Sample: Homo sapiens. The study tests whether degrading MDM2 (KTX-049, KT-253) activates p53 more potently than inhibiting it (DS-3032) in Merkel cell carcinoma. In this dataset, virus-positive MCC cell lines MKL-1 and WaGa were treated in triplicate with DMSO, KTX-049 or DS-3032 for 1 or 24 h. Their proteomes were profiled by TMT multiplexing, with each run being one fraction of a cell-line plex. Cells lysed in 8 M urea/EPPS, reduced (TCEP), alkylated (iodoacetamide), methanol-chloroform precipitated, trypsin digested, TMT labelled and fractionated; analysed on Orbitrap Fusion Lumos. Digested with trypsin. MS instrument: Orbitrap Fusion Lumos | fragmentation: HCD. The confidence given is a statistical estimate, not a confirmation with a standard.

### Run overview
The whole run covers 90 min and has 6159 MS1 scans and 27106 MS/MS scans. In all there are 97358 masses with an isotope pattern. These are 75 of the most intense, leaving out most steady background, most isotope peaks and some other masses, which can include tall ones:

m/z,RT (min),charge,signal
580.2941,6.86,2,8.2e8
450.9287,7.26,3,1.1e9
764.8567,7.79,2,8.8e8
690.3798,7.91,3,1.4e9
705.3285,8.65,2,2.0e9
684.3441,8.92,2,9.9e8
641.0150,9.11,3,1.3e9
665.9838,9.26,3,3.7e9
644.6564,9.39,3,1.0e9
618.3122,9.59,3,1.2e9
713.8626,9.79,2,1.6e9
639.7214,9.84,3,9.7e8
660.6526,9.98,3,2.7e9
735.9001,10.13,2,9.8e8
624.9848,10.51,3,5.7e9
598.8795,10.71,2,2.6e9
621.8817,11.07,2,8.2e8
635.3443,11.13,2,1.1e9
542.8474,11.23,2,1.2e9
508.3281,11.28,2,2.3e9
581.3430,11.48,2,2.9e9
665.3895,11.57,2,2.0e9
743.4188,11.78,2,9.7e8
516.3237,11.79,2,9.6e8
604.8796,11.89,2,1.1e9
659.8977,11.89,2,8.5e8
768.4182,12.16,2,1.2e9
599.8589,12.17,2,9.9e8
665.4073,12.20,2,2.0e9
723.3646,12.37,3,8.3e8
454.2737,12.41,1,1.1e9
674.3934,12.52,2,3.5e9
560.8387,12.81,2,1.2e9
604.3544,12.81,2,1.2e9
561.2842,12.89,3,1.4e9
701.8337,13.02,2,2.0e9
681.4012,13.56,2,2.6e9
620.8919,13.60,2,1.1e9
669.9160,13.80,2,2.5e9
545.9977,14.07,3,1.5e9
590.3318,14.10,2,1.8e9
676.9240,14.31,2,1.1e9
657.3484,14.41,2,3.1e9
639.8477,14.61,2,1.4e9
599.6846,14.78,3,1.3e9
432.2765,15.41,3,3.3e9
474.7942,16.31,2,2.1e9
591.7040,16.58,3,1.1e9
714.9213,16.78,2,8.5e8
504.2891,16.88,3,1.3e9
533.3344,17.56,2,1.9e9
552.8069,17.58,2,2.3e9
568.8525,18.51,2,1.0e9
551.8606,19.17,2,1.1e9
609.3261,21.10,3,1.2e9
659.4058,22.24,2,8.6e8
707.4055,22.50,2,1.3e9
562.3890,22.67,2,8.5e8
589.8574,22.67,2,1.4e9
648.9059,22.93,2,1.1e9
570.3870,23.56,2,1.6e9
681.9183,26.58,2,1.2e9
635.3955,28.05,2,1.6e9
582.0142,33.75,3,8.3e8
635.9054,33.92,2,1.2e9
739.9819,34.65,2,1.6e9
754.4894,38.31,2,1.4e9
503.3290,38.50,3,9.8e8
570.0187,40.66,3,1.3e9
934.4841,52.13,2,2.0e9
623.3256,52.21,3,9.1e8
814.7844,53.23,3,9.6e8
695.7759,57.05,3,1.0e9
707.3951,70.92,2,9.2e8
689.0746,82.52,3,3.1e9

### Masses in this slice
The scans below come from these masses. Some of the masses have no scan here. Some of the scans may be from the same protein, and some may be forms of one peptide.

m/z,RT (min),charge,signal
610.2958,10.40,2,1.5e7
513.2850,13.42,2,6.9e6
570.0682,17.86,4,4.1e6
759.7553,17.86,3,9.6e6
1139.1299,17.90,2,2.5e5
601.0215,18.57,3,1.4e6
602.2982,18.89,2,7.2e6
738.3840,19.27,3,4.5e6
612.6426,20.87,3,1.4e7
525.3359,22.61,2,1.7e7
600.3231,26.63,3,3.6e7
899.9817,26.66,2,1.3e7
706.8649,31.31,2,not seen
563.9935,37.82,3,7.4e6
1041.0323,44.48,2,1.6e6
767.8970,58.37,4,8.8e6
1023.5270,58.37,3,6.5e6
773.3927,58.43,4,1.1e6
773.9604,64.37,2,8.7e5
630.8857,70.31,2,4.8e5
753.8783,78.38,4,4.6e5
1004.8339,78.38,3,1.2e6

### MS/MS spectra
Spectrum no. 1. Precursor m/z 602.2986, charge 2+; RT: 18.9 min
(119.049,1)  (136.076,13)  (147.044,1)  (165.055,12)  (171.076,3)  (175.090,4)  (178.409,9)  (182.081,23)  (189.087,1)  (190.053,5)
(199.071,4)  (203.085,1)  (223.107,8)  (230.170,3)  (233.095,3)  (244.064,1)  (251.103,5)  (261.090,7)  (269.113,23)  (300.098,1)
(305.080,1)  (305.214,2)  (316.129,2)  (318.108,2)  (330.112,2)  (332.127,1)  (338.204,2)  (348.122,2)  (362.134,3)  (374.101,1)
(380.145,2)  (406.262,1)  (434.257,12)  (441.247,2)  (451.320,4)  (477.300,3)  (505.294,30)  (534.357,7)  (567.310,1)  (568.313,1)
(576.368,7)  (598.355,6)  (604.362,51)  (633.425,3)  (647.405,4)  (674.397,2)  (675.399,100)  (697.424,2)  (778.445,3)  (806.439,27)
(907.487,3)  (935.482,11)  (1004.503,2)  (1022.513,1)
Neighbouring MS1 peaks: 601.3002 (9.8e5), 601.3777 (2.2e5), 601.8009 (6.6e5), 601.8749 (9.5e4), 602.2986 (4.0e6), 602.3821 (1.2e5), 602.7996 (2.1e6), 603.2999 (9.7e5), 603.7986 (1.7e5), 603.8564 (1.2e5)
Leading candidate: (tmtpro)-EAVAMESY
Probability correct: 99%
Competing matches: none
Assigned peaks:
(119.049,1)(?)  (136.076,13)(Imm-Y)  (147.044,1)(?)  (165.055,12)(?)  (171.076,3)(?)  (175.090,4)(internal AM-CO)  (178.409,9)(?)  (182.081,23)(y1)  (189.087,1)(?)  (190.053,5)(?)
(199.071,4)(?)  (203.085,1)(internal AM)  (223.107,8)(?)  (230.170,3)(?)  (233.095,3)(internal ME-CO)  (244.064,1)(?)  (251.103,5)(y2-H2O)  (261.090,7)(internal ME)  (269.113,23)(y2)  (300.098,1)(?)
(305.080,1)(?)  (305.214,2)(cleaved tag)  (316.129,2)(?)  (318.108,2)(?)  (330.112,2)(internal MES-H2O)  (332.127,1)(internal AME)  (338.204,2)(?)  (348.122,2)(internal MES)  (362.134,3)(?)  (374.101,1)(?)
(380.145,2)(y3-H2O)  (406.262,1)(a1)  (434.257,12)(b1)  (441.247,2)(?)  (451.320,4)(?)  (477.300,3)(a2)  (505.294,30)(b2)  (534.357,7)(?)  (567.310,1)(?)  (568.313,1)(?)
(576.368,7)(a3)  (598.355,6)(?)  (604.362,51)(b3)  (633.425,3)(?)  (647.405,4)(a4)  (674.397,2)(?)  (675.399,100)(b4)  (697.424,2)(?)  (778.445,3)(a5)  (806.439,27)(b5)
(907.487,3)(a6)  (935.482,11)(b6)  (1004.503,2)(b7-H2O)  (1022.513,1)(b7)

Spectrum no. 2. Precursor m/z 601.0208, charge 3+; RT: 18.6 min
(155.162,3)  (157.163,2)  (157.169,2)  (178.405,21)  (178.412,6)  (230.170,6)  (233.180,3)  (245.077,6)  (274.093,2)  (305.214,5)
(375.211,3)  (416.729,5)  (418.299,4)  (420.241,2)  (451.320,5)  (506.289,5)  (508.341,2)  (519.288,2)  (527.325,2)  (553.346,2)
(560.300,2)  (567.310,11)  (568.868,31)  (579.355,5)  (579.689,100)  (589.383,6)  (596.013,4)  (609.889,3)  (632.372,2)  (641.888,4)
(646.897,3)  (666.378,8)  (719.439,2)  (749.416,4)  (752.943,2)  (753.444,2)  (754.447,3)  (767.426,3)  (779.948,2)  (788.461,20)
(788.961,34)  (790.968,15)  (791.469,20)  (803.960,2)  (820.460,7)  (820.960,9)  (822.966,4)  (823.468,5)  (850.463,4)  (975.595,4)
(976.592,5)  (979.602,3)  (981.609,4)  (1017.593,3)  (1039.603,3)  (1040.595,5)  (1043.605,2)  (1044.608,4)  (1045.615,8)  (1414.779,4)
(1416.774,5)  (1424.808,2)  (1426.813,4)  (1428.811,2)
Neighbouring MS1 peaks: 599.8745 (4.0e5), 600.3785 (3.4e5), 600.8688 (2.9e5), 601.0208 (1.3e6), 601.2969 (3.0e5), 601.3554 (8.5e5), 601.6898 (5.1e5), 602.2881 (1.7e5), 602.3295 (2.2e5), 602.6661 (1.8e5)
Leading candidate: (tmtpro)-GM(ox)DK(tmtpro)ILLSSGR
Probability correct: 90%
Competing matches: none
Assigned peaks:
(155.162,3)(?)  (157.163,2)(?)  (157.169,2)(?)  (178.405,21)(?)  (178.412,6)(?)  (230.170,6)(?)  (233.180,3)(?)  (245.077,6)(?)  (274.093,2)(?)  (305.214,5)(cleaved tag)
(375.211,3)(?)  (416.729,5)(?)  (418.299,4)(?)  (420.241,2)(?)  (451.320,5)(?)  (506.289,5)(?)  (508.341,2)(?)  (519.288,2)(y5)  (527.325,2)(?)  (553.346,2)(?)
(560.300,2)(b3-CH4SO)  (567.310,11)(?)  (568.868,31)(?)  (579.355,5)(?)  (579.689,100)(parent-CH4SO³⁺)  (589.383,6)(y8²⁺)  (596.013,4)(?)  (609.889,3)(?)  (632.372,2)(y6)  (641.888,4)(b6²⁺)
(646.897,3)(y9²⁺)  (666.378,8)(?)  (719.439,2)(?)  (749.416,4)(?)  (752.943,2)(?)  (753.444,2)(?)  (754.447,3)(?)  (767.426,3)(?)  (779.948,2)(?)  (788.461,20)(?)
(788.961,34)(?)  (790.968,15)(?)  (791.469,20)(?)  (803.960,2)(?)  (820.460,7)(?)  (820.960,9)(?)  (822.966,4)(?)  (823.468,5)(?)  (850.463,4)(?)  (975.595,4)(?)
(976.592,5)(?)  (979.602,3)(?)  (981.609,4)(?)  (1017.593,3)(?)  (1039.603,3)(?)  (1040.595,5)(?)  (1043.605,2)(?)  (1044.608,4)(?)  (1045.615,8)(?)  (1414.779,4)(?)
(1416.774,5)(?)  (1424.808,2)(?)  (1426.813,4)(?)  (1428.811,2)(?)

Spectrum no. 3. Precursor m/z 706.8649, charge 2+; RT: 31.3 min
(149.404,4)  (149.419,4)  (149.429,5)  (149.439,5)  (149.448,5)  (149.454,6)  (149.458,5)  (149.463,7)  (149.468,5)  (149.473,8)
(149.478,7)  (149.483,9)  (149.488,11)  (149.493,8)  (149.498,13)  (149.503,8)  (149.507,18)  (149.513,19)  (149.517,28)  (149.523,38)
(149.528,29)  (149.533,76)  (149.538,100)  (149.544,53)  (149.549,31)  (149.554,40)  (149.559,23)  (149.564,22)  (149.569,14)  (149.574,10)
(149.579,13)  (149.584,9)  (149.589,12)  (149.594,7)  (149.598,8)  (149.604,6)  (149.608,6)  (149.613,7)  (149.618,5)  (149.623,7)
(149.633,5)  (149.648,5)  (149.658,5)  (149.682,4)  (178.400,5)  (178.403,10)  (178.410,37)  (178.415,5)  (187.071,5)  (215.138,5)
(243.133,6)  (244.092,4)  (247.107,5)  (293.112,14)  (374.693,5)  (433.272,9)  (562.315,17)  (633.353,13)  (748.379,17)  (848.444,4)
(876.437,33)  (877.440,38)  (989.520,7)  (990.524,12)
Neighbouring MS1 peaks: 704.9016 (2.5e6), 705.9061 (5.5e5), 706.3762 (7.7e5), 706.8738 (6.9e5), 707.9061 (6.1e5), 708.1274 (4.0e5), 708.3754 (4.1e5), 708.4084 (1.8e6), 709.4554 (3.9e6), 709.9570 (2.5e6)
Leading candidate: (tmtpro)-GAEADQIIEY
Probability correct: 75%
Competing matches: none
Assigned peaks:
(149.404,4)(?)  (149.419,4)(?)  (149.429,5)(?)  (149.439,5)(?)  (149.448,5)(?)  (149.454,6)(?)  (149.458,5)(?)  (149.463,7)(?)  (149.468,5)(?)  (149.473,8)(?)
(149.478,7)(?)  (149.483,9)(?)  (149.488,11)(?)  (149.493,8)(?)  (149.498,13)(?)  (149.503,8)(?)  (149.507,18)(?)  (149.513,19)(?)  (149.517,28)(?)  (149.523,38)(?)
(149.528,29)(?)  (149.533,76)(?)  (149.538,100)(?)  (149.544,53)(?)  (149.549,31)(?)  (149.554,40)(?)  (149.559,23)(?)  (149.564,22)(?)  (149.569,14)(?)  (149.574,10)(?)
(149.579,13)(?)  (149.584,9)(?)  (149.589,12)(?)  (149.594,7)(?)  (149.598,8)(?)  (149.604,6)(?)  (149.608,6)(?)  (149.613,7)(?)  (149.618,5)(?)  (149.623,7)(?)
(149.633,5)(?)  (149.648,5)(?)  (149.658,5)(?)  (149.682,4)(?)  (178.400,5)(?)  (178.403,10)(?)  (178.410,37)(?)  (178.415,5)(?)  (187.071,5)(?)  (215.138,5)(?)
(243.133,6)(?)  (244.092,4)(?)  (247.107,5)(?)  (293.112,14)(y2-H2O)  (374.693,5)(?)  (433.272,9)(b2)  (562.315,17)(b3)  (633.353,13)(b4)  (748.379,17)(b5)  (848.444,4)(a6)
(876.437,33)(b6)  (877.440,38)(?)  (989.520,7)(b7)  (990.524,12)(?)

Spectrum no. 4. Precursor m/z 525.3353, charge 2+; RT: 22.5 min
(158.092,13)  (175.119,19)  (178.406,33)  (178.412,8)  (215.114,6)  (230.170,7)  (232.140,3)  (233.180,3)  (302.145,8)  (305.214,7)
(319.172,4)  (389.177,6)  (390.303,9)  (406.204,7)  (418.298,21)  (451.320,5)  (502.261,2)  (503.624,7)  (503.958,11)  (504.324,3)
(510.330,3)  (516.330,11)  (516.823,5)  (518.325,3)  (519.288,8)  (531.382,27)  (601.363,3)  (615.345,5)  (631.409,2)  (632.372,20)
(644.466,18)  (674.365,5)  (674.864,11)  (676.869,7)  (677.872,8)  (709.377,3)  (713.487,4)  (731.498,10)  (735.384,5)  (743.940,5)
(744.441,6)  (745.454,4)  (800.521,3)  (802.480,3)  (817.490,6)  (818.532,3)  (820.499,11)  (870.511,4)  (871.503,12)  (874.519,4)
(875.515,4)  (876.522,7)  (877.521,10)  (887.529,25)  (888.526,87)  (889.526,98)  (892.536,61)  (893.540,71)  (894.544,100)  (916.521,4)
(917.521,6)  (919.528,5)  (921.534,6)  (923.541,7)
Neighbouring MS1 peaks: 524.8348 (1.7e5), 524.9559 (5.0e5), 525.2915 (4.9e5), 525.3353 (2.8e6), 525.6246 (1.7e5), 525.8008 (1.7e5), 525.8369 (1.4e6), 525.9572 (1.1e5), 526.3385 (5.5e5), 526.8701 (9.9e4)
Leading candidate: (tmtpro)-ILLSSGR
Probability correct: 80%
Competing matches: (tmtpro)-LLLSSGR (20%)
The sequence fits with Ile and with Leu.
Assigned peaks for the leading candidate:
(158.092,13)(y1-NH3)  (175.119,19)(y1)  (178.406,33)(?)  (178.412,8)(?)  (215.114,6)(y2-NH3)  (230.170,7)(?)  (232.140,3)(y2)  (233.180,3)(?)  (302.145,8)(y3-NH3)  (305.214,7)(cleaved tag)
(319.172,4)(y3)  (389.177,6)(y4-NH3)  (390.303,9)(a1)  (406.204,7)(y4)  (418.298,21)(b1)  (451.320,5)(?)  (502.261,2)(y5-NH3)  (503.624,7)(?)  (503.958,11)(?)  (504.324,3)(?)
(510.330,3)(?)  (516.330,11)(parent-H2O²⁺)  (516.823,5)(parent-NH3²⁺)  (518.325,3)(?)  (519.288,8)(y5)  (531.382,27)(b2)  (601.363,3)(?)  (615.345,5)(y6-NH3)  (631.409,2)(?)  (632.372,20)(y6)
(644.466,18)(b3)  (674.365,5)(?)  (674.864,11)(?)  (676.869,7)(?)  (677.872,8)(?)  (709.377,3)(?)  (713.487,4)(b4-H2O)  (731.498,10)(b4)  (735.384,5)(?)  (743.940,5)(?)
(744.441,6)(?)  (745.454,4)(?)  (800.521,3)(b5-H2O)  (802.480,3)(?)  (817.490,6)(?)  (818.532,3)(b5)  (820.499,11)(?)  (870.511,4)(?)  (871.503,12)(?)  (874.519,4)(?)
(875.515,4)(?)  (876.522,7)(?)  (877.521,10)(?)  (887.529,25)(?)  (888.526,87)(?)  (889.526,98)(?)  (892.536,61)(?)  (893.540,71)(?)  (894.544,100)(?)  (916.521,4)(?)
(917.521,6)(?)  (919.528,5)(?)  (921.534,6)(?)  (923.541,7)(?)

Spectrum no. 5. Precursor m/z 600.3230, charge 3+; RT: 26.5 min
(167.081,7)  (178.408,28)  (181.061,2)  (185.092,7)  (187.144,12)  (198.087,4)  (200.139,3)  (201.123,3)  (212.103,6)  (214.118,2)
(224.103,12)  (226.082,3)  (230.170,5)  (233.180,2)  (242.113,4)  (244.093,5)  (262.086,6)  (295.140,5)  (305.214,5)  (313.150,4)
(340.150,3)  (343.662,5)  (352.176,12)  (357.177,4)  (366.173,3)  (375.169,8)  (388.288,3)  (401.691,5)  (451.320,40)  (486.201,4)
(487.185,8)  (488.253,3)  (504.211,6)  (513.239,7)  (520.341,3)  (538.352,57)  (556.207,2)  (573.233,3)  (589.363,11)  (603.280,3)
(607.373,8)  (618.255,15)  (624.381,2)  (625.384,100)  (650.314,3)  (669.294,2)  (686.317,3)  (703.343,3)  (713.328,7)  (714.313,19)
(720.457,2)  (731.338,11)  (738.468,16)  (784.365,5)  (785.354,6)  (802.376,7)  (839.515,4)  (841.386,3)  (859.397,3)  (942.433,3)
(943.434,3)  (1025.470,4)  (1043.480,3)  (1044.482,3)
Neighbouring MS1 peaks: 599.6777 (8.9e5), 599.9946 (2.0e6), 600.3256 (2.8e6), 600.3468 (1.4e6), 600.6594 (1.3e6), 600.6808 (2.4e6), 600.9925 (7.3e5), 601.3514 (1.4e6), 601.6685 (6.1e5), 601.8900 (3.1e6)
Leading candidate: QDLM(ox)NIAGTTLSSK(tmtpro)
Probability correct: 99%
Competing matches: none
Assigned peaks:
(167.081,7)(?)  (178.408,28)(?)  (181.061,2)(?)  (185.092,7)(?)  (187.144,12)(?)  (198.087,4)(?)  (200.139,3)(?)  (201.123,3)(internal LS)  (212.103,6)(?)  (214.118,2)(?)
(224.103,12)(?)  (226.082,3)(b2-H2O)  (230.170,5)(?)  (233.180,2)(?)  (242.113,4)(?)  (244.093,5)(b2)  (262.086,6)(internal M(ox)N)  (295.140,5)(?)  (305.214,5)(cleaved tag)  (313.150,4)(?)
(340.150,3)(b3-NH3)  (343.662,5)(?)  (352.176,12)(?)  (357.177,4)(b3)  (366.173,3)(?)  (375.169,8)(internal LM(ox)N)  (388.288,3)(?)  (401.691,5)(?)  (451.320,40)(y1)  (486.201,4)(b4-H2O)
(487.185,8)(b4-NH3)  (488.253,3)(internal LM(ox)NI)  (504.211,6)(b4)  (513.239,7)(?)  (520.341,3)(y2-H2O)  (538.352,57)(y2)  (556.207,2)(?)  (573.233,3)(?)  (589.363,11)(?)  (603.280,3)(?)
(607.373,8)(y3-H2O)  (618.255,15)(b5)  (624.381,2)(?)  (625.384,100)(y3)  (650.314,3)(?)  (669.294,2)(?)  (686.317,3)(?)  (703.343,3)(a6)  (713.328,7)(b6-H2O)  (714.313,19)(b6-NH3)
(720.457,2)(y4-H2O)  (731.338,11)(b6)  (738.468,16)(y4)  (784.365,5)(b7-H2O)  (785.354,6)(b7-NH3)  (802.376,7)(b7)  (839.515,4)(y5)  (841.386,3)(b8-H2O)  (859.397,3)(b8)  (942.433,3)(b9-H2O)
(943.434,3)(b9-H2O iso1)  (1025.470,4)(?)  (1043.480,3)(b10-H2O)  (1044.482,3)(b10-H2O iso1)

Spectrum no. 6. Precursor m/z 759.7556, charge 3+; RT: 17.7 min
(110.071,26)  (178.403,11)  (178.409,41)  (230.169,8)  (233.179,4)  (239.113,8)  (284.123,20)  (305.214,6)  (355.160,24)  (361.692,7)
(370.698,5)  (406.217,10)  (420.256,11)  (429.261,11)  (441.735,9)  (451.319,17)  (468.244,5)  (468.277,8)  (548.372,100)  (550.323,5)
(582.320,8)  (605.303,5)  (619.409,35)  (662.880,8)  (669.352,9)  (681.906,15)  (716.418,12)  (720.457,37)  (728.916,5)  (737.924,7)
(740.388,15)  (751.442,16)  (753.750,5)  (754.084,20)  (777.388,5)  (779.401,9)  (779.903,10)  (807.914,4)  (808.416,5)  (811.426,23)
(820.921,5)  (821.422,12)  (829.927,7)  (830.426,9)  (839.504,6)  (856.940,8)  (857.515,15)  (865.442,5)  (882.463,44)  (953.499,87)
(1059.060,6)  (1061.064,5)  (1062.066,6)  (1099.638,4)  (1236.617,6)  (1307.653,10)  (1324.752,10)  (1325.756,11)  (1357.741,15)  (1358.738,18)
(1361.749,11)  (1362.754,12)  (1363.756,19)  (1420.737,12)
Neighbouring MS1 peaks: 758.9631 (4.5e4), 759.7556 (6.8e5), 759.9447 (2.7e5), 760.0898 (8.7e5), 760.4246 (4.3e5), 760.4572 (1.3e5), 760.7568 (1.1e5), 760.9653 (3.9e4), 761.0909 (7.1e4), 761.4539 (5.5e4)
Leading candidate: (tmtpro)-YNSAAAAPGEALHTAPK(tmtpro)
Probability correct: 99%
Competing matches: none
Assigned peaks:
(110.071,26)(Imm-H)  (178.403,11)(?)  (178.409,41)(?)  (230.169,8)(?)  (233.179,4)(?)  (239.113,8)(internal HT)  (284.123,20)(internal PGE)  (305.214,6)(cleaved tag)  (355.160,24)(internal APGE)  (361.692,7)(?)
(370.698,5)(?)  (406.217,10)(?)  (420.256,11)(y5-H2O²⁺)  (429.261,11)(y5²⁺)  (441.735,9)(?)  (451.319,17)(y1)  (468.244,5)(internal PGEAL)  (468.277,8)(b1)  (548.372,100)(y2)  (550.323,5)(?)
(582.320,8)(b2)  (605.303,5)(internal PGEALH)  (619.409,35)(y3)  (662.880,8)(y10²⁺)  (669.352,9)(b3)  (681.906,15)(?)  (716.418,12)(?)  (720.457,37)(y4)  (728.916,5)(?)  (737.924,7)(?)
(740.388,15)(b4)  (751.442,16)(?)  (753.750,5)(parent-H2O³⁺)  (754.084,20)(parent-NH3³⁺)  (777.388,5)(?)  (779.401,9)(b13²⁺)  (779.903,10)(b13²⁺ iso1)  (807.914,4)(?)  (808.416,5)(?)  (811.426,23)(b5)
(820.921,5)(b14-H2O²⁺)  (821.422,12)(?)  (829.927,7)(b14²⁺)  (830.426,9)(b14²⁺ iso1)  (839.504,6)(y5-H2O)  (856.940,8)(?)  (857.515,15)(y5)  (865.442,5)(b15²⁺)  (882.463,44)(b6)  (953.499,87)(b7)
(1059.060,6)(?)  (1061.064,5)(?)  (1062.066,6)(?)  (1099.638,4)(?)  (1236.617,6)(b10)  (1307.653,10)(b11)  (1324.752,10)(y10)  (1325.756,11)(y10 iso1)  (1357.741,15)(?)  (1358.738,18)(?)
(1361.749,11)(?)  (1362.754,12)(?)  (1363.756,19)(?)  (1420.737,12)(b12)

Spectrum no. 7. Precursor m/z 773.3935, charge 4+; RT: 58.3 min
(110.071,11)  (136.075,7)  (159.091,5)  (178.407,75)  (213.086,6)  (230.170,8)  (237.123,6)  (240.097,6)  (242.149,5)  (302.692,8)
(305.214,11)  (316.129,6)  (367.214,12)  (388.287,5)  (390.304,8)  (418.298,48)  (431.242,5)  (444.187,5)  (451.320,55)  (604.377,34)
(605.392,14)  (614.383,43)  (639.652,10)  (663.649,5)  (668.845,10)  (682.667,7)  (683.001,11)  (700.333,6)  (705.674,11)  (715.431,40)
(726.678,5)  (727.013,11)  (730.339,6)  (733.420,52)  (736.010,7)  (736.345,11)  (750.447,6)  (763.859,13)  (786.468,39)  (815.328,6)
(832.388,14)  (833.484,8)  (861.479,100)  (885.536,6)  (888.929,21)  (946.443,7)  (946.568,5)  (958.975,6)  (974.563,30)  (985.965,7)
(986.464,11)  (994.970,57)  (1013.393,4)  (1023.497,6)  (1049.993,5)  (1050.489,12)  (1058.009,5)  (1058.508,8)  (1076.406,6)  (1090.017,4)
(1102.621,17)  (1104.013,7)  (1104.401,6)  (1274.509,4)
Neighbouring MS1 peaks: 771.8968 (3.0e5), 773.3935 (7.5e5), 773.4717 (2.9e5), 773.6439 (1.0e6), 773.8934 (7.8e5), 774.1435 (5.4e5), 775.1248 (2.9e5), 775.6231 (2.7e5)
Leading candidate: (tmtpro)-IWEQIQPDLHTNDEC(cam)VATYK(tmtpro) with a sodium ion in place of a proton (+21.982 Da) (unlocalised)
Probability correct: 90%
Competing matches: none
Assigned peaks:
(110.071,11)(Imm-H)  (136.075,7)(Imm-Y)  (159.091,5)(Imm-W)  (178.407,75)(?)  (213.086,6)(internal PD)  (230.170,8)(?)  (237.123,6)(?)  (240.097,6)(?)  (242.149,5)(internal QI)  (302.692,8)(?)
(305.214,11)(cleaved tag)  (316.129,6)(internal WE)  (367.214,12)(?)  (388.287,5)(?)  (390.304,8)(a1)  (418.298,48)(b1)  (431.242,5)(?)  (444.187,5)(internal WEQ)  (451.320,55)(y1)  (604.377,34)(b2)
(605.392,14)(?)  (614.383,43)(y2)  (639.652,10)(?)  (663.649,5)(y14³⁺)  (668.845,10)(?)  (682.667,7)(?)  (683.001,11)(?)  (700.333,6)(?)  (705.674,11)(?)  (715.431,40)(y3)
(726.678,5)(?)  (727.013,11)(?)  (730.339,6)(?)  (733.420,52)(b3)  (736.010,7)(?)  (736.345,11)(?)  (750.447,6)(?)  (763.859,13)(y10²⁺)  (786.468,39)(y4)  (815.328,6)(?)
(832.388,14)(y11²⁺)  (833.484,8)(a4)  (861.479,100)(b4)  (885.536,6)(y5)  (888.929,21)(y12²⁺)  (946.443,7)(y13²⁺)  (946.568,5)(a5)  (958.975,6)(b13²⁺)  (974.563,30)(b5)  (985.965,7)(y14-H2O²⁺)
(986.464,11)(y14-NH3²⁺)  (994.970,57)(y14²⁺)  (1013.393,4)(?)  (1023.497,6)(b14²⁺)  (1049.993,5)(y15-H2O²⁺)  (1050.489,12)(y15-NH3²⁺)  (1058.009,5)(?)  (1058.508,8)(?)  (1076.406,6)(?)  (1090.017,4)(?)
(1102.621,17)(b6)  (1104.013,7)(?)  (1104.401,6)(?)  (1274.509,4)(?)

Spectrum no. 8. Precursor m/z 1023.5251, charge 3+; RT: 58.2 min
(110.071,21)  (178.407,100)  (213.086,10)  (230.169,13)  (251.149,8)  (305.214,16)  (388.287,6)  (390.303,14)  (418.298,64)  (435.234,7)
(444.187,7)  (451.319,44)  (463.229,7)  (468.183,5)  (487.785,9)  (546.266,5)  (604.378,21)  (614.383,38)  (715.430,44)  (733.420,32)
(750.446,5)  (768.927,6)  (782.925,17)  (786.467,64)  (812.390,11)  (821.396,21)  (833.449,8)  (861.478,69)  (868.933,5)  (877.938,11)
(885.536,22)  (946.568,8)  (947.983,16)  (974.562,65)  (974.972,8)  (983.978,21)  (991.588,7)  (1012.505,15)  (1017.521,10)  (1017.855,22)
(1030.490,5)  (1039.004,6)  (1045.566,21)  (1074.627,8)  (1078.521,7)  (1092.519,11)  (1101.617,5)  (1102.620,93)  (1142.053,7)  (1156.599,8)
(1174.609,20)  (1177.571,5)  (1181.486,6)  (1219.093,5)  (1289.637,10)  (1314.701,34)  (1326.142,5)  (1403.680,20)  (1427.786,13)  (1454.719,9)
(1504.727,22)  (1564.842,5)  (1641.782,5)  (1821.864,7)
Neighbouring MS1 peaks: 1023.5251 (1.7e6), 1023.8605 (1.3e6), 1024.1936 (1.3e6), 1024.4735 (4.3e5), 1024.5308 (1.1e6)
Against scan 7, this peptide measures about 21.99 Da lighter. Shared peaks include that scan's b4, b5, b6, y1, y2, y3, y4 and y5. Shifted by that mass, divided by the ion's charge: scan 7's b13²⁺ to 947.983, b14²⁺ to 1012.505, y11²⁺ to 821.396, y12²⁺ to 877.938, y14²⁺ to 983.978.
Leading candidate: (tmtpro)-IWEQIQPDLHTNDEC(cam)VATYK(tmtpro)
Probability correct: 99%
Competing matches: none
Assigned peaks:
(110.071,21)(Imm-H)  (178.407,100)(?)  (213.086,10)(internal PD)  (230.169,13)(?)  (251.149,8)(internal LH)  (305.214,16)(cleaved tag)  (388.287,6)(?)  (390.303,14)(a1)  (418.298,64)(b1)  (435.234,7)(?)
(444.187,7)(internal WEQ)  (451.319,44)(y1)  (463.229,7)(internal PDLH)  (468.183,5)(internal HTND)  (487.785,9)(?)  (546.266,5)(?)  (604.378,21)(b2)  (614.383,38)(y2)  (715.430,44)(y3)  (733.420,32)(b3)
(750.446,5)(?)  (768.927,6)(?)  (782.925,17)(b10²⁺)  (786.467,64)(y4)  (812.390,11)(y11-H2O²⁺)  (821.396,21)(y11²⁺)  (833.449,8)(b11²⁺)  (861.478,69)(b4)  (868.933,5)(y12-H2O²⁺)  (877.938,11)(y12²⁺)
(885.536,22)(y5)  (946.568,8)(a5)  (947.983,16)(b13²⁺)  (974.562,65)(b5)  (974.972,8)(y14-H2O²⁺)  (983.978,21)(y14²⁺)  (991.588,7)(?)  (1012.505,15)(b14²⁺)  (1017.521,10)(parent-H2O³⁺)  (1017.855,22)(parent-NH3³⁺)
(1030.490,5)(?)  (1039.004,6)(y15-H2O²⁺)  (1045.566,21)(y6)  (1074.627,8)(a6)  (1078.521,7)(?)  (1092.519,11)(b15²⁺)  (1101.617,5)(?)  (1102.620,93)(b6)  (1142.053,7)(b16²⁺)  (1156.599,8)(y7-H2O)
(1174.609,20)(y7)  (1177.571,5)(b17²⁺)  (1181.486,6)(?)  (1219.093,5)(b18-H2O²⁺)  (1289.637,10)(y8)  (1314.701,34)(b8)  (1326.142,5)(y19²⁺)  (1403.680,20)(y9)  (1427.786,13)(b9)  (1454.719,9)(?)
(1504.727,22)(y10)  (1564.842,5)(b10)  (1641.782,5)(y11)  (1821.864,7)(?)

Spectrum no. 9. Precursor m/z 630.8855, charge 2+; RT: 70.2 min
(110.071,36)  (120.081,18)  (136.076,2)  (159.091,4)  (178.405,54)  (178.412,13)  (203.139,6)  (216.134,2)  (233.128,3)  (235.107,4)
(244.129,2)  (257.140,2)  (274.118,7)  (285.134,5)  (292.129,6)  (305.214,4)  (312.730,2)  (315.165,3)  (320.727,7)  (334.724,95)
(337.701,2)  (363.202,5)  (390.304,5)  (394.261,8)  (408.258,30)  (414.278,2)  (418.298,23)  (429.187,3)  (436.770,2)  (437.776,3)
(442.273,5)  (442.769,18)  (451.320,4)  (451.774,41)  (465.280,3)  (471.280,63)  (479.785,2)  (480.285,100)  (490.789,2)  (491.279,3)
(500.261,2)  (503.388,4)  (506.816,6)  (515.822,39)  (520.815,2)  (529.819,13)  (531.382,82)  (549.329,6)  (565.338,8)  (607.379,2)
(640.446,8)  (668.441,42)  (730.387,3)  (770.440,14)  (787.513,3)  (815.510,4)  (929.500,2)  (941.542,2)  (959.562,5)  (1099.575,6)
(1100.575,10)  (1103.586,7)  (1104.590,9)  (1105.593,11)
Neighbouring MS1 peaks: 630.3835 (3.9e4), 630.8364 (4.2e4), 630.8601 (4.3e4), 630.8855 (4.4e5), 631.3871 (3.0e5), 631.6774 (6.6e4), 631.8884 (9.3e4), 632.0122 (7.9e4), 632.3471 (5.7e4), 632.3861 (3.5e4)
Leading candidate: (tmtpro)-LIHFSGVAL
Probability correct: 99%
Competing matches: none
Assigned peaks:
(110.071,36)(Imm-H)  (120.081,18)(Imm-F)  (136.076,2)(?)  (159.091,4)(?)  (178.405,54)(?)  (178.412,13)(?)  (203.139,6)(y2)  (216.134,2)(?)  (233.128,3)(?)  (235.107,4)(internal FS)
(244.129,2)(internal SGV)  (257.140,2)(internal HF-CO)  (274.118,7)(internal FSG-H2O)  (285.134,5)(internal HF)  (292.129,6)(internal FSG)  (305.214,4)(cleaved tag)  (312.730,2)(?)  (315.165,3)(internal SGVA)  (320.727,7)(?)  (334.724,95)(?)
(337.701,2)(?)  (363.202,5)(?)  (390.304,5)(a1)  (394.261,8)(?)  (408.258,30)(b4²⁺)  (414.278,2)(?)  (418.298,23)(b1)  (429.187,3)(internal HFSG)  (436.770,2)(?)  (437.776,3)(?)
(442.273,5)(?)  (442.769,18)(b5-H2O²⁺)  (451.320,4)(?)  (451.774,41)(b5²⁺)  (465.280,3)(?)  (471.280,63)(b6-H2O²⁺)  (479.785,2)(?)  (480.285,100)(b6²⁺)  (490.789,2)(?)  (491.279,3)(?)
(500.261,2)(?)  (503.388,4)(a2)  (506.816,6)(?)  (515.822,39)(?)  (520.815,2)(b7-H2O²⁺)  (529.819,13)(b7²⁺)  (531.382,82)(b2)  (549.329,6)(?)  (565.338,8)(b8²⁺)  (607.379,2)(?)
(640.446,8)(a3)  (668.441,42)(b3)  (730.387,3)(y7)  (770.440,14)(?)  (787.513,3)(a4)  (815.510,4)(b4)  (929.500,2)(?)  (941.542,2)(?)  (959.562,5)(b6)  (1099.575,6)(?)
(1100.575,10)(?)  (1103.586,7)(?)  (1104.590,9)(?)  (1105.593,11)(?)

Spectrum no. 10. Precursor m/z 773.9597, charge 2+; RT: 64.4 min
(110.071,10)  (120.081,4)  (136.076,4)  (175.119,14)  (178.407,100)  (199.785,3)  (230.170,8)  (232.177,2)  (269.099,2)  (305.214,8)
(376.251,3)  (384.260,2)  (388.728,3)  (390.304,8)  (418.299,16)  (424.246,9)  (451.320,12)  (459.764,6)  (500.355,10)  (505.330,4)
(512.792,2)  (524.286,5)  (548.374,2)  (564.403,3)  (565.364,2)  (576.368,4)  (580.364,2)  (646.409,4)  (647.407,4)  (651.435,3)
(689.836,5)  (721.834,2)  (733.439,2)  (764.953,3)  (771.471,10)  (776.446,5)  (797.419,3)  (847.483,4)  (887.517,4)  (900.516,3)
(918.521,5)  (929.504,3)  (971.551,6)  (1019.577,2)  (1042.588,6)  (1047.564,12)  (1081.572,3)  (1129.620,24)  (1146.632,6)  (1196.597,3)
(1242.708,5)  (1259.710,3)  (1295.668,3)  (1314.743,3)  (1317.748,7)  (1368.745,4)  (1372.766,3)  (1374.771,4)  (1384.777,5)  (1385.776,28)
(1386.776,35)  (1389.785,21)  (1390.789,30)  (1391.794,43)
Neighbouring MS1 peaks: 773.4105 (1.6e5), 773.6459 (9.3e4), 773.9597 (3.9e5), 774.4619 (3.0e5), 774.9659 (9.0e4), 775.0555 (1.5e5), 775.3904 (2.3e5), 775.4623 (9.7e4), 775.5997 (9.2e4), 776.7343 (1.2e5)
Leading candidate: (tmtpro)-LSAAEAAEVILR
Probability correct: 99%
Competing matches: none
Assigned peaks:
(110.071,10)(?)  (120.081,4)(?)  (136.076,4)(?)  (175.119,14)(y1)  (178.407,100)(?)  (199.785,3)(?)  (230.170,8)(?)  (232.177,2)(?)  (269.099,2)(?)  (305.214,8)(cleaved tag)
(376.251,3)(?)  (384.260,2)(y3-NH3)  (388.728,3)(?)  (390.304,8)(a1)  (418.299,16)(b1)  (424.246,9)(?)  (451.320,12)(?)  (459.764,6)(?)  (500.355,10)(y4)  (505.330,4)(b2)
(512.792,2)(y10-H2O²⁺)  (524.286,5)(?)  (548.374,2)(a3)  (564.403,3)(?)  (565.364,2)(?)  (576.368,4)(b3)  (580.364,2)(?)  (646.409,4)(?)  (647.407,4)(b4)  (651.435,3)(?)
(689.836,5)(?)  (721.834,2)(?)  (733.439,2)(?)  (764.953,3)(parent-H2O²⁺)  (771.471,10)(y7)  (776.446,5)(b5)  (797.419,3)(?)  (847.483,4)(b6)  (887.517,4)(?)  (900.516,3)(y8)
(918.521,5)(b7)  (929.504,3)(?)  (971.551,6)(y9)  (1019.577,2)(?)  (1042.588,6)(y10)  (1047.564,12)(b8)  (1081.572,3)(?)  (1129.620,24)(y11)  (1146.632,6)(b9)  (1196.597,3)(?)
(1242.708,5)(?)  (1259.710,3)(b10)  (1295.668,3)(?)  (1314.743,3)(?)  (1317.748,7)(?)  (1368.745,4)(?)  (1372.766,3)(?)  (1374.771,4)(?)  (1384.777,5)(?)  (1385.776,28)(?)
(1386.776,35)(?)  (1389.785,21)(?)  (1390.789,30)(?)  (1391.794,43)(?)

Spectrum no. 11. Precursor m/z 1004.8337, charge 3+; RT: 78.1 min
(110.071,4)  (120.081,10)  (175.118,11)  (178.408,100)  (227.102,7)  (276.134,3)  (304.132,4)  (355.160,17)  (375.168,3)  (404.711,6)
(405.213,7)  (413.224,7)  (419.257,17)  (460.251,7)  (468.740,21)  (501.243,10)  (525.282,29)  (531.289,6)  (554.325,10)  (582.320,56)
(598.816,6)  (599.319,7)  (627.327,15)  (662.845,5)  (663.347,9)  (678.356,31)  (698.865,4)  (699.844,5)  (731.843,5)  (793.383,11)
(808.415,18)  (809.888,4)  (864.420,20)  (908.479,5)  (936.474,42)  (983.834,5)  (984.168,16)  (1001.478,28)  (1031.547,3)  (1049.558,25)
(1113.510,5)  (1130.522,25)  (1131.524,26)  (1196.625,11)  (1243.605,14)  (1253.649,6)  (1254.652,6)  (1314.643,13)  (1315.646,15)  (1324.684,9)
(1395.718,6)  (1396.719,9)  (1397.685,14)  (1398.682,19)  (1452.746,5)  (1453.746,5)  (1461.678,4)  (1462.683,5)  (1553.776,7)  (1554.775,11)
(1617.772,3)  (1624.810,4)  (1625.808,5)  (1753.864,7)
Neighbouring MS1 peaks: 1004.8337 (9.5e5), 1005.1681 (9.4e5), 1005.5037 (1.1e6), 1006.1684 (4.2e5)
Leading candidate: (tmtpro)-NYPEQLFGAAGVM(ox)AIEHADFAGVER
Probability correct: 99%
Competing matches: none
Assigned peaks:
(110.071,4)(Imm-H)  (120.081,10)(Imm-F)  (175.118,11)(y1)  (178.408,100)(?)  (227.102,7)(internal PE)  (276.134,3)(internal FGA)  (304.132,4)(internal GVM(ox))  (355.160,17)(internal PEQ)  (375.168,3)(internal AGVM(ox))  (404.711,6)(?)
(405.213,7)(?)  (413.224,7)(?)  (419.257,17)(b1)  (460.251,7)(y4)  (468.740,21)(?)  (501.243,10)(y9²⁺)  (525.282,29)(?)  (531.289,6)(y5)  (554.325,10)(a2)  (582.320,56)(b2)
(598.816,6)(?)  (599.319,7)(?)  (627.327,15)(?)  (662.845,5)(?)  (663.347,9)(?)  (678.356,31)(y6)  (698.865,4)(?)  (699.844,5)(?)  (731.843,5)(?)  (793.383,11)(y7)
(808.415,18)(b4)  (809.888,4)(?)  (864.420,20)(y8)  (908.479,5)(a5)  (936.474,42)(b5)  (983.834,5)(?)  (984.168,16)(?)  (1001.478,28)(y9)  (1031.547,3)(b6-H2O)  (1049.558,25)(b6)
(1113.510,5)(?)  (1130.522,25)(y10)  (1131.524,26)(y10 iso1)  (1196.625,11)(b7)  (1243.605,14)(y11)  (1253.649,6)(b8)  (1254.652,6)(b8 iso1)  (1314.643,13)(y12)  (1315.646,15)(y12 iso1)  (1324.684,9)(b9)
(1395.718,6)(b10)  (1396.719,9)(b10 iso1)  (1397.685,14)(y13-CH4SO)  (1398.682,19)(y13-CH4SO iso1)  (1452.746,5)(b11)  (1453.746,5)(b11 iso1)  (1461.678,4)(y13)  (1462.683,5)(y13 iso1)  (1553.776,7)(y15-CH4SO)  (1554.775,11)(y15-CH4SO iso1)
(1617.772,3)(y15)  (1624.810,4)(y16-CH4SO)  (1625.808,5)(y16-CH4SO iso1)  (1753.864,7)(?)

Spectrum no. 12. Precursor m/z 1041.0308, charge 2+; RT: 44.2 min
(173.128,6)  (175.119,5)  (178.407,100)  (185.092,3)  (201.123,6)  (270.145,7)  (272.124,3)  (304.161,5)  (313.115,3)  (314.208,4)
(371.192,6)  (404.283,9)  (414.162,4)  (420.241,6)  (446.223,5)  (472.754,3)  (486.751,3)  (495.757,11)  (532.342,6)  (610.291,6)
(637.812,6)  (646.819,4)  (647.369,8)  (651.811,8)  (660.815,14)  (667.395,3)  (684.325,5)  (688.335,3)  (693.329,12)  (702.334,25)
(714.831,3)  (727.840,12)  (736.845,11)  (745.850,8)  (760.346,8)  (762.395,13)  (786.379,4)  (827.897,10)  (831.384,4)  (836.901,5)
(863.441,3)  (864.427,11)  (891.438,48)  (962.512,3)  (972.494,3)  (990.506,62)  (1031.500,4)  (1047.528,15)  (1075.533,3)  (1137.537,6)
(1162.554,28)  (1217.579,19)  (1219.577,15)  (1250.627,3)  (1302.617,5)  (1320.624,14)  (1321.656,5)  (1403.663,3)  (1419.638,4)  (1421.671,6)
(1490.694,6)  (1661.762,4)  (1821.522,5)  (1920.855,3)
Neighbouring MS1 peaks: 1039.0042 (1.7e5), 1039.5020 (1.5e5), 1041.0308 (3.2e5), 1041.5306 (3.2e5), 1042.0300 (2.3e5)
Leading candidate: (tmtpro)-VQDDEVGDGTTSVTVLAA
Probability correct: 99%
Competing matches: none
Assigned peaks:
(173.128,6)(?)  (175.119,5)(?)  (178.407,100)(?)  (185.092,3)(?)  (201.123,6)(?)  (270.145,7)(?)  (272.124,3)(internal VGD)  (304.161,5)(?)  (313.115,3)(?)  (314.208,4)(internal TVL)
(371.192,6)(?)  (404.283,9)(b1)  (414.162,4)(?)  (420.241,6)(?)  (446.223,5)(?)  (472.754,3)(?)  (486.751,3)(?)  (495.757,11)(?)  (532.342,6)(b2)  (610.291,6)(?)
(637.812,6)(?)  (646.819,4)(?)  (647.369,8)(b3)  (651.811,8)(?)  (660.815,14)(?)  (667.395,3)(?)  (684.325,5)(?)  (688.335,3)(?)  (693.329,12)(?)  (702.334,25)(?)
(714.831,3)(?)  (727.840,12)(?)  (736.845,11)(?)  (745.850,8)(?)  (760.346,8)(?)  (762.395,13)(b4)  (786.379,4)(?)  (827.897,10)(?)  (831.384,4)(?)  (836.901,5)(?)
(863.441,3)(a5)  (864.427,11)(?)  (891.438,48)(b5)  (962.512,3)(a6)  (972.494,3)(b6-H2O)  (990.506,62)(b6)  (1031.500,4)(?)  (1047.528,15)(b7)  (1075.533,3)(?)  (1137.537,6)(?)
(1162.554,28)(b8)  (1217.579,19)(?)  (1219.577,15)(b9)  (1250.627,3)(?)  (1302.617,5)(b10-H2O)  (1320.624,14)(b10)  (1321.656,5)(?)  (1403.663,3)(b11-H2O)  (1419.638,4)(?)  (1421.671,6)(b11)
(1490.694,6)(b12-H2O)  (1661.762,4)(?)  (1821.522,5)(?)  (1920.855,3)(?)

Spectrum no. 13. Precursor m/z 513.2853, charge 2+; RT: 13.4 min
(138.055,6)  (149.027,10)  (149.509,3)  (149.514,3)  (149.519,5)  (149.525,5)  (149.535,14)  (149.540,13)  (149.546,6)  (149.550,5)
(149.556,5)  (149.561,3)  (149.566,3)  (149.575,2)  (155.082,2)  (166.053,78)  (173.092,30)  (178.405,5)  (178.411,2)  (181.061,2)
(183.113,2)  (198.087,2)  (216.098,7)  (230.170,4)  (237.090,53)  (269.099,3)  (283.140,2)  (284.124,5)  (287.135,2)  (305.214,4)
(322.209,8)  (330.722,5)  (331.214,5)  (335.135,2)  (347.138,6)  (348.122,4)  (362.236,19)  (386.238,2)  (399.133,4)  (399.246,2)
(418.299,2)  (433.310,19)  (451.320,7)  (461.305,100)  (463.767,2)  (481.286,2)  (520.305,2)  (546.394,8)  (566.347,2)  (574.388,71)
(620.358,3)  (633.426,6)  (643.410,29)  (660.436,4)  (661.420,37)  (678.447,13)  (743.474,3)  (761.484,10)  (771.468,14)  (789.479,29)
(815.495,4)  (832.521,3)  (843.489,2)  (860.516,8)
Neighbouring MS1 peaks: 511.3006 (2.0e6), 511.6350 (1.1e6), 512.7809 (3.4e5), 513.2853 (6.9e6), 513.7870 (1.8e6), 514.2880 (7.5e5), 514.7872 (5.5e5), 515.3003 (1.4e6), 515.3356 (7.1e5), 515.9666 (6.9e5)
Leading candidate: (tmtpro)-GVLSQAM(ox)
Probability correct: 99%
Competing matches: none
Assigned peaks:
(138.055,6)(?)  (149.027,10)(?)  (149.509,3)(?)  (149.514,3)(?)  (149.519,5)(?)  (149.525,5)(?)  (149.535,14)(?)  (149.540,13)(?)  (149.546,6)(?)  (149.550,5)(?)
(149.556,5)(?)  (149.561,3)(?)  (149.566,3)(?)  (149.575,2)(?)  (155.082,2)(?)  (166.053,78)(y1)  (173.092,30)(y2-CH4SO)  (178.405,5)(?)  (178.411,2)(?)  (181.061,2)(?)
(183.113,2)(?)  (198.087,2)(internal SQ-H2O)  (216.098,7)(internal SQ)  (230.170,4)(?)  (237.090,53)(y2)  (269.099,3)(?)  (283.140,2)(?)  (284.124,5)(?)  (287.135,2)(internal SQA)  (305.214,4)(cleaved tag)
(322.209,8)(?)  (330.722,5)(?)  (331.214,5)(?)  (335.135,2)(?)  (347.138,6)(y3-H2O)  (348.122,4)(y3-NH3)  (362.236,19)(b1)  (386.238,2)(?)  (399.133,4)(?)  (399.246,2)(?)
(418.299,2)(?)  (433.310,19)(a2)  (451.320,7)(?)  (461.305,100)(b2)  (463.767,2)(?)  (481.286,2)(parent-CH4SO²⁺)  (520.305,2)(?)  (546.394,8)(a3)  (566.347,2)(?)  (574.388,71)(b3)
(620.358,3)(?)  (633.426,6)(a4)  (643.410,29)(b4-H2O)  (660.436,4)(?)  (661.420,37)(b4)  (678.447,13)(?)  (743.474,3)(?)  (761.484,10)(a5)  (771.468,14)(b5-H2O)  (789.479,29)(b5)
(815.495,4)(?)  (832.521,3)(a6)  (843.489,2)(b6-NH3)  (860.516,8)(b6)

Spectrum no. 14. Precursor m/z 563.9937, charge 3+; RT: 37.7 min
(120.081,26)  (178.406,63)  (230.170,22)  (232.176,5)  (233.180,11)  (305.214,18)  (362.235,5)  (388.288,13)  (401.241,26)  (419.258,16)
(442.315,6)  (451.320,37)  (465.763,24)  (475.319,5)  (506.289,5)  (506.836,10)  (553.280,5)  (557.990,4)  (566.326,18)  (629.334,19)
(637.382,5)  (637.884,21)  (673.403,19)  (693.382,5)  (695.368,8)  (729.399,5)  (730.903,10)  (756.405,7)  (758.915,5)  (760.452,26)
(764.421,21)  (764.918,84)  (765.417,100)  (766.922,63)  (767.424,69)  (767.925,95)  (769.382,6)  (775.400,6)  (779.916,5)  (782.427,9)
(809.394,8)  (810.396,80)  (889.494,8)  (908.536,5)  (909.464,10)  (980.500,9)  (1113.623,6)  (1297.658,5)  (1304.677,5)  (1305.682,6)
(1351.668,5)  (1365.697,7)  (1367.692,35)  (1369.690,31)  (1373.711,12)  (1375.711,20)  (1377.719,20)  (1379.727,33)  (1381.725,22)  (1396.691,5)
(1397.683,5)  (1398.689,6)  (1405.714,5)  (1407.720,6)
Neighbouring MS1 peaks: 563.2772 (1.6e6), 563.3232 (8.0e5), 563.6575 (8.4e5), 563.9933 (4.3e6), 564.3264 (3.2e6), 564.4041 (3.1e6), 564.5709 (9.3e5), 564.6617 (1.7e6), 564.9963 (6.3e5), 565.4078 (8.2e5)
Leading candidate: unidentified

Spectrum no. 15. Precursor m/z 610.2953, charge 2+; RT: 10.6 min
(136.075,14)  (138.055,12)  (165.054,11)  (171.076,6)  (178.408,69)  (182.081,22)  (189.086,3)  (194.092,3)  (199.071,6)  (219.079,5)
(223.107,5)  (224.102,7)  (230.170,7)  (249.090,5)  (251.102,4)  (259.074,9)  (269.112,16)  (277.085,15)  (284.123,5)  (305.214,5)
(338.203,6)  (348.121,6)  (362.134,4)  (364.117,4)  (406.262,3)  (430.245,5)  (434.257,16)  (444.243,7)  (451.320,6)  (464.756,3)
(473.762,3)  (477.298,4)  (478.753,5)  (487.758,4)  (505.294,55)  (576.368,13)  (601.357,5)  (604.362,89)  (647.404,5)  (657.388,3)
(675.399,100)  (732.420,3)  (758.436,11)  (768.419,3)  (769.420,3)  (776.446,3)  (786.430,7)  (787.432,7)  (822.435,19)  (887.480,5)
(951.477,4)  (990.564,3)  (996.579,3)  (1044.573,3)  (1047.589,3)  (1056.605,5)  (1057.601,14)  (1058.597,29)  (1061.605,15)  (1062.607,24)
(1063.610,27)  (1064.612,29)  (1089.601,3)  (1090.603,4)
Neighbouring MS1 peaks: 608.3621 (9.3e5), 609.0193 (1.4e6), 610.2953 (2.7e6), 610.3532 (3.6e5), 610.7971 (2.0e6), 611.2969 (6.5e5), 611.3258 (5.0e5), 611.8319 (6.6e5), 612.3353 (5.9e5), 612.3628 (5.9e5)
Against scan 1, this peptide measures about 15.99 Da heavier. Shared peaks include that scan's b1, b2, b3, b4, y1 and y2. Moved by the same mass: scan 1's b5 to 822.435, b6 to 951.477.
Leading candidate: (tmtpro)-EAVAM(ox)ESY
Probability correct: 99%
Competing matches: none
Assigned peaks:
(136.075,14)(Imm-Y)  (138.055,12)(?)  (165.054,11)(?)  (171.076,6)(?)  (178.408,69)(?)  (182.081,22)(y1)  (189.086,3)(?)  (194.092,3)(?)  (199.071,6)(?)  (219.079,5)(internal AM(ox))
(223.107,5)(?)  (224.102,7)(?)  (230.170,7)(?)  (249.090,5)(internal M(ox)E-CO)  (251.102,4)(y2-H2O)  (259.074,9)(internal M(ox)E-H2O)  (269.112,16)(y2)  (277.085,15)(internal M(ox)E)  (284.123,5)(?)  (305.214,5)(cleaved tag)
(338.203,6)(?)  (348.121,6)(internal AM(ox)E)  (362.134,4)(?)  (364.117,4)(internal M(ox)ES)  (406.262,3)(a1)  (430.245,5)(?)  (434.257,16)(b1)  (444.243,7)(?)  (451.320,6)(?)  (464.756,3)(?)
(473.762,3)(?)  (477.298,4)(a2)  (478.753,5)(?)  (487.758,4)(?)  (505.294,55)(b2)  (576.368,13)(a3)  (601.357,5)(?)  (604.362,89)(b3)  (647.404,5)(a4)  (657.388,3)(b4-H2O)
(675.399,100)(b4)  (732.420,3)(?)  (758.436,11)(b5-CH4SO)  (768.419,3)(?)  (769.420,3)(?)  (776.446,3)(?)  (786.430,7)(?)  (787.432,7)(?)  (822.435,19)(b5)  (887.480,5)(b6-CH4SO)
(951.477,4)(b6)  (990.564,3)(?)  (996.579,3)(?)  (1044.573,3)(?)  (1047.589,3)(?)  (1056.605,5)(?)  (1057.601,14)(?)  (1058.597,29)(?)  (1061.605,15)(?)  (1062.607,24)(?)
(1063.610,27)(?)  (1064.612,29)(?)  (1089.601,3)(?)  (1090.603,4)(?)

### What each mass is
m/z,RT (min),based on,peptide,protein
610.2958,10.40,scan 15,(tmtpro)-EAVAM(ox)ESY,CCT2
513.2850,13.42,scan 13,(tmtpro)-GVLSQAM(ox),AIMP1
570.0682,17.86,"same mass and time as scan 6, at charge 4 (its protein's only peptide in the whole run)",(tmtpro)-YNSAAAAPGEALHTAPK(tmtpro),IRX2 (rests on one peptide)
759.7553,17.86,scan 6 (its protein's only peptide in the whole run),(tmtpro)-YNSAAAAPGEALHTAPK(tmtpro),IRX2 (rests on one peptide)
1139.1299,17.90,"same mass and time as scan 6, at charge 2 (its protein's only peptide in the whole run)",(tmtpro)-YNSAAAAPGEALHTAPK(tmtpro),IRX2 (rests on one peptide)
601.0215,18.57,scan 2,(tmtpro)-GM(ox)DK(tmtpro)ILLSSGR,CCT2
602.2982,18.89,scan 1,(tmtpro)-EAVAMESY,CCT2
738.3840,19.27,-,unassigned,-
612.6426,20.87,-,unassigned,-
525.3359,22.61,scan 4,(tmtpro)-ILLSSGR (I or L uncertain),CCT2 (or a close relative)
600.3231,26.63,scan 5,QDLM(ox)NIAGTTLSSK(tmtpro),CCT2
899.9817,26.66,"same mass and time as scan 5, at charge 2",QDLM(ox)NIAGTTLSSK(tmtpro),CCT2
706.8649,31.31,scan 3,(tmtpro)-GAEADQIIEY (uncertain),"AIMP1, if the peptide is right"
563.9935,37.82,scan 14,unassigned,-
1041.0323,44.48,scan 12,(tmtpro)-VQDDEVGDGTTSVTVLAA,CCT2
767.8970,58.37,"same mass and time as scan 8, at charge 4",(tmtpro)-IWEQIQPDLHTNDEC(cam)VATYK(tmtpro),AIMP1
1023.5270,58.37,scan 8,(tmtpro)-IWEQIQPDLHTNDEC(cam)VATYK(tmtpro),AIMP1
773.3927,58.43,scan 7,"(tmtpro)-IWEQIQPDLHTNDEC(cam)VATYK(tmtpro), carrying a sodium ion in place of a proton (+21.982 Da) at an undetermined site",AIMP1
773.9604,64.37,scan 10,(tmtpro)-LSAAEAAEVILR,CCT2
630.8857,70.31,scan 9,(tmtpro)-LIHFSGVAL,CCT2
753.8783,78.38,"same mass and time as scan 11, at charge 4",(tmtpro)-NYPEQLFGAAGVM(ox)AIEHADFAGVER,CCT2
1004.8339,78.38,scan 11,(tmtpro)-NYPEQLFGAAGVM(ox)AIEHADFAGVER,CCT2

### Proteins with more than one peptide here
- Scans 1, 2, 4, 5, 9, 10, 11, 12 and 15: 8 peptides of T-complex protein 1 subunit beta (CCT2, P78371). These scans cover residues 47-57, 90-107, 157-170, 298-322, 359-367, 432-439 and 505-516 of its 535 residues. 1 of the peptides could also come from a close relative.
- Scans 7, 8 and 13: 2 peptides of Aminoacyl tRNA synthase complex-interacting multifunctional protein 1 (AIMP1, Q12904). These scans cover residues 220-226 and 270-289 of its 312 residues. Scan 3 may belong here too.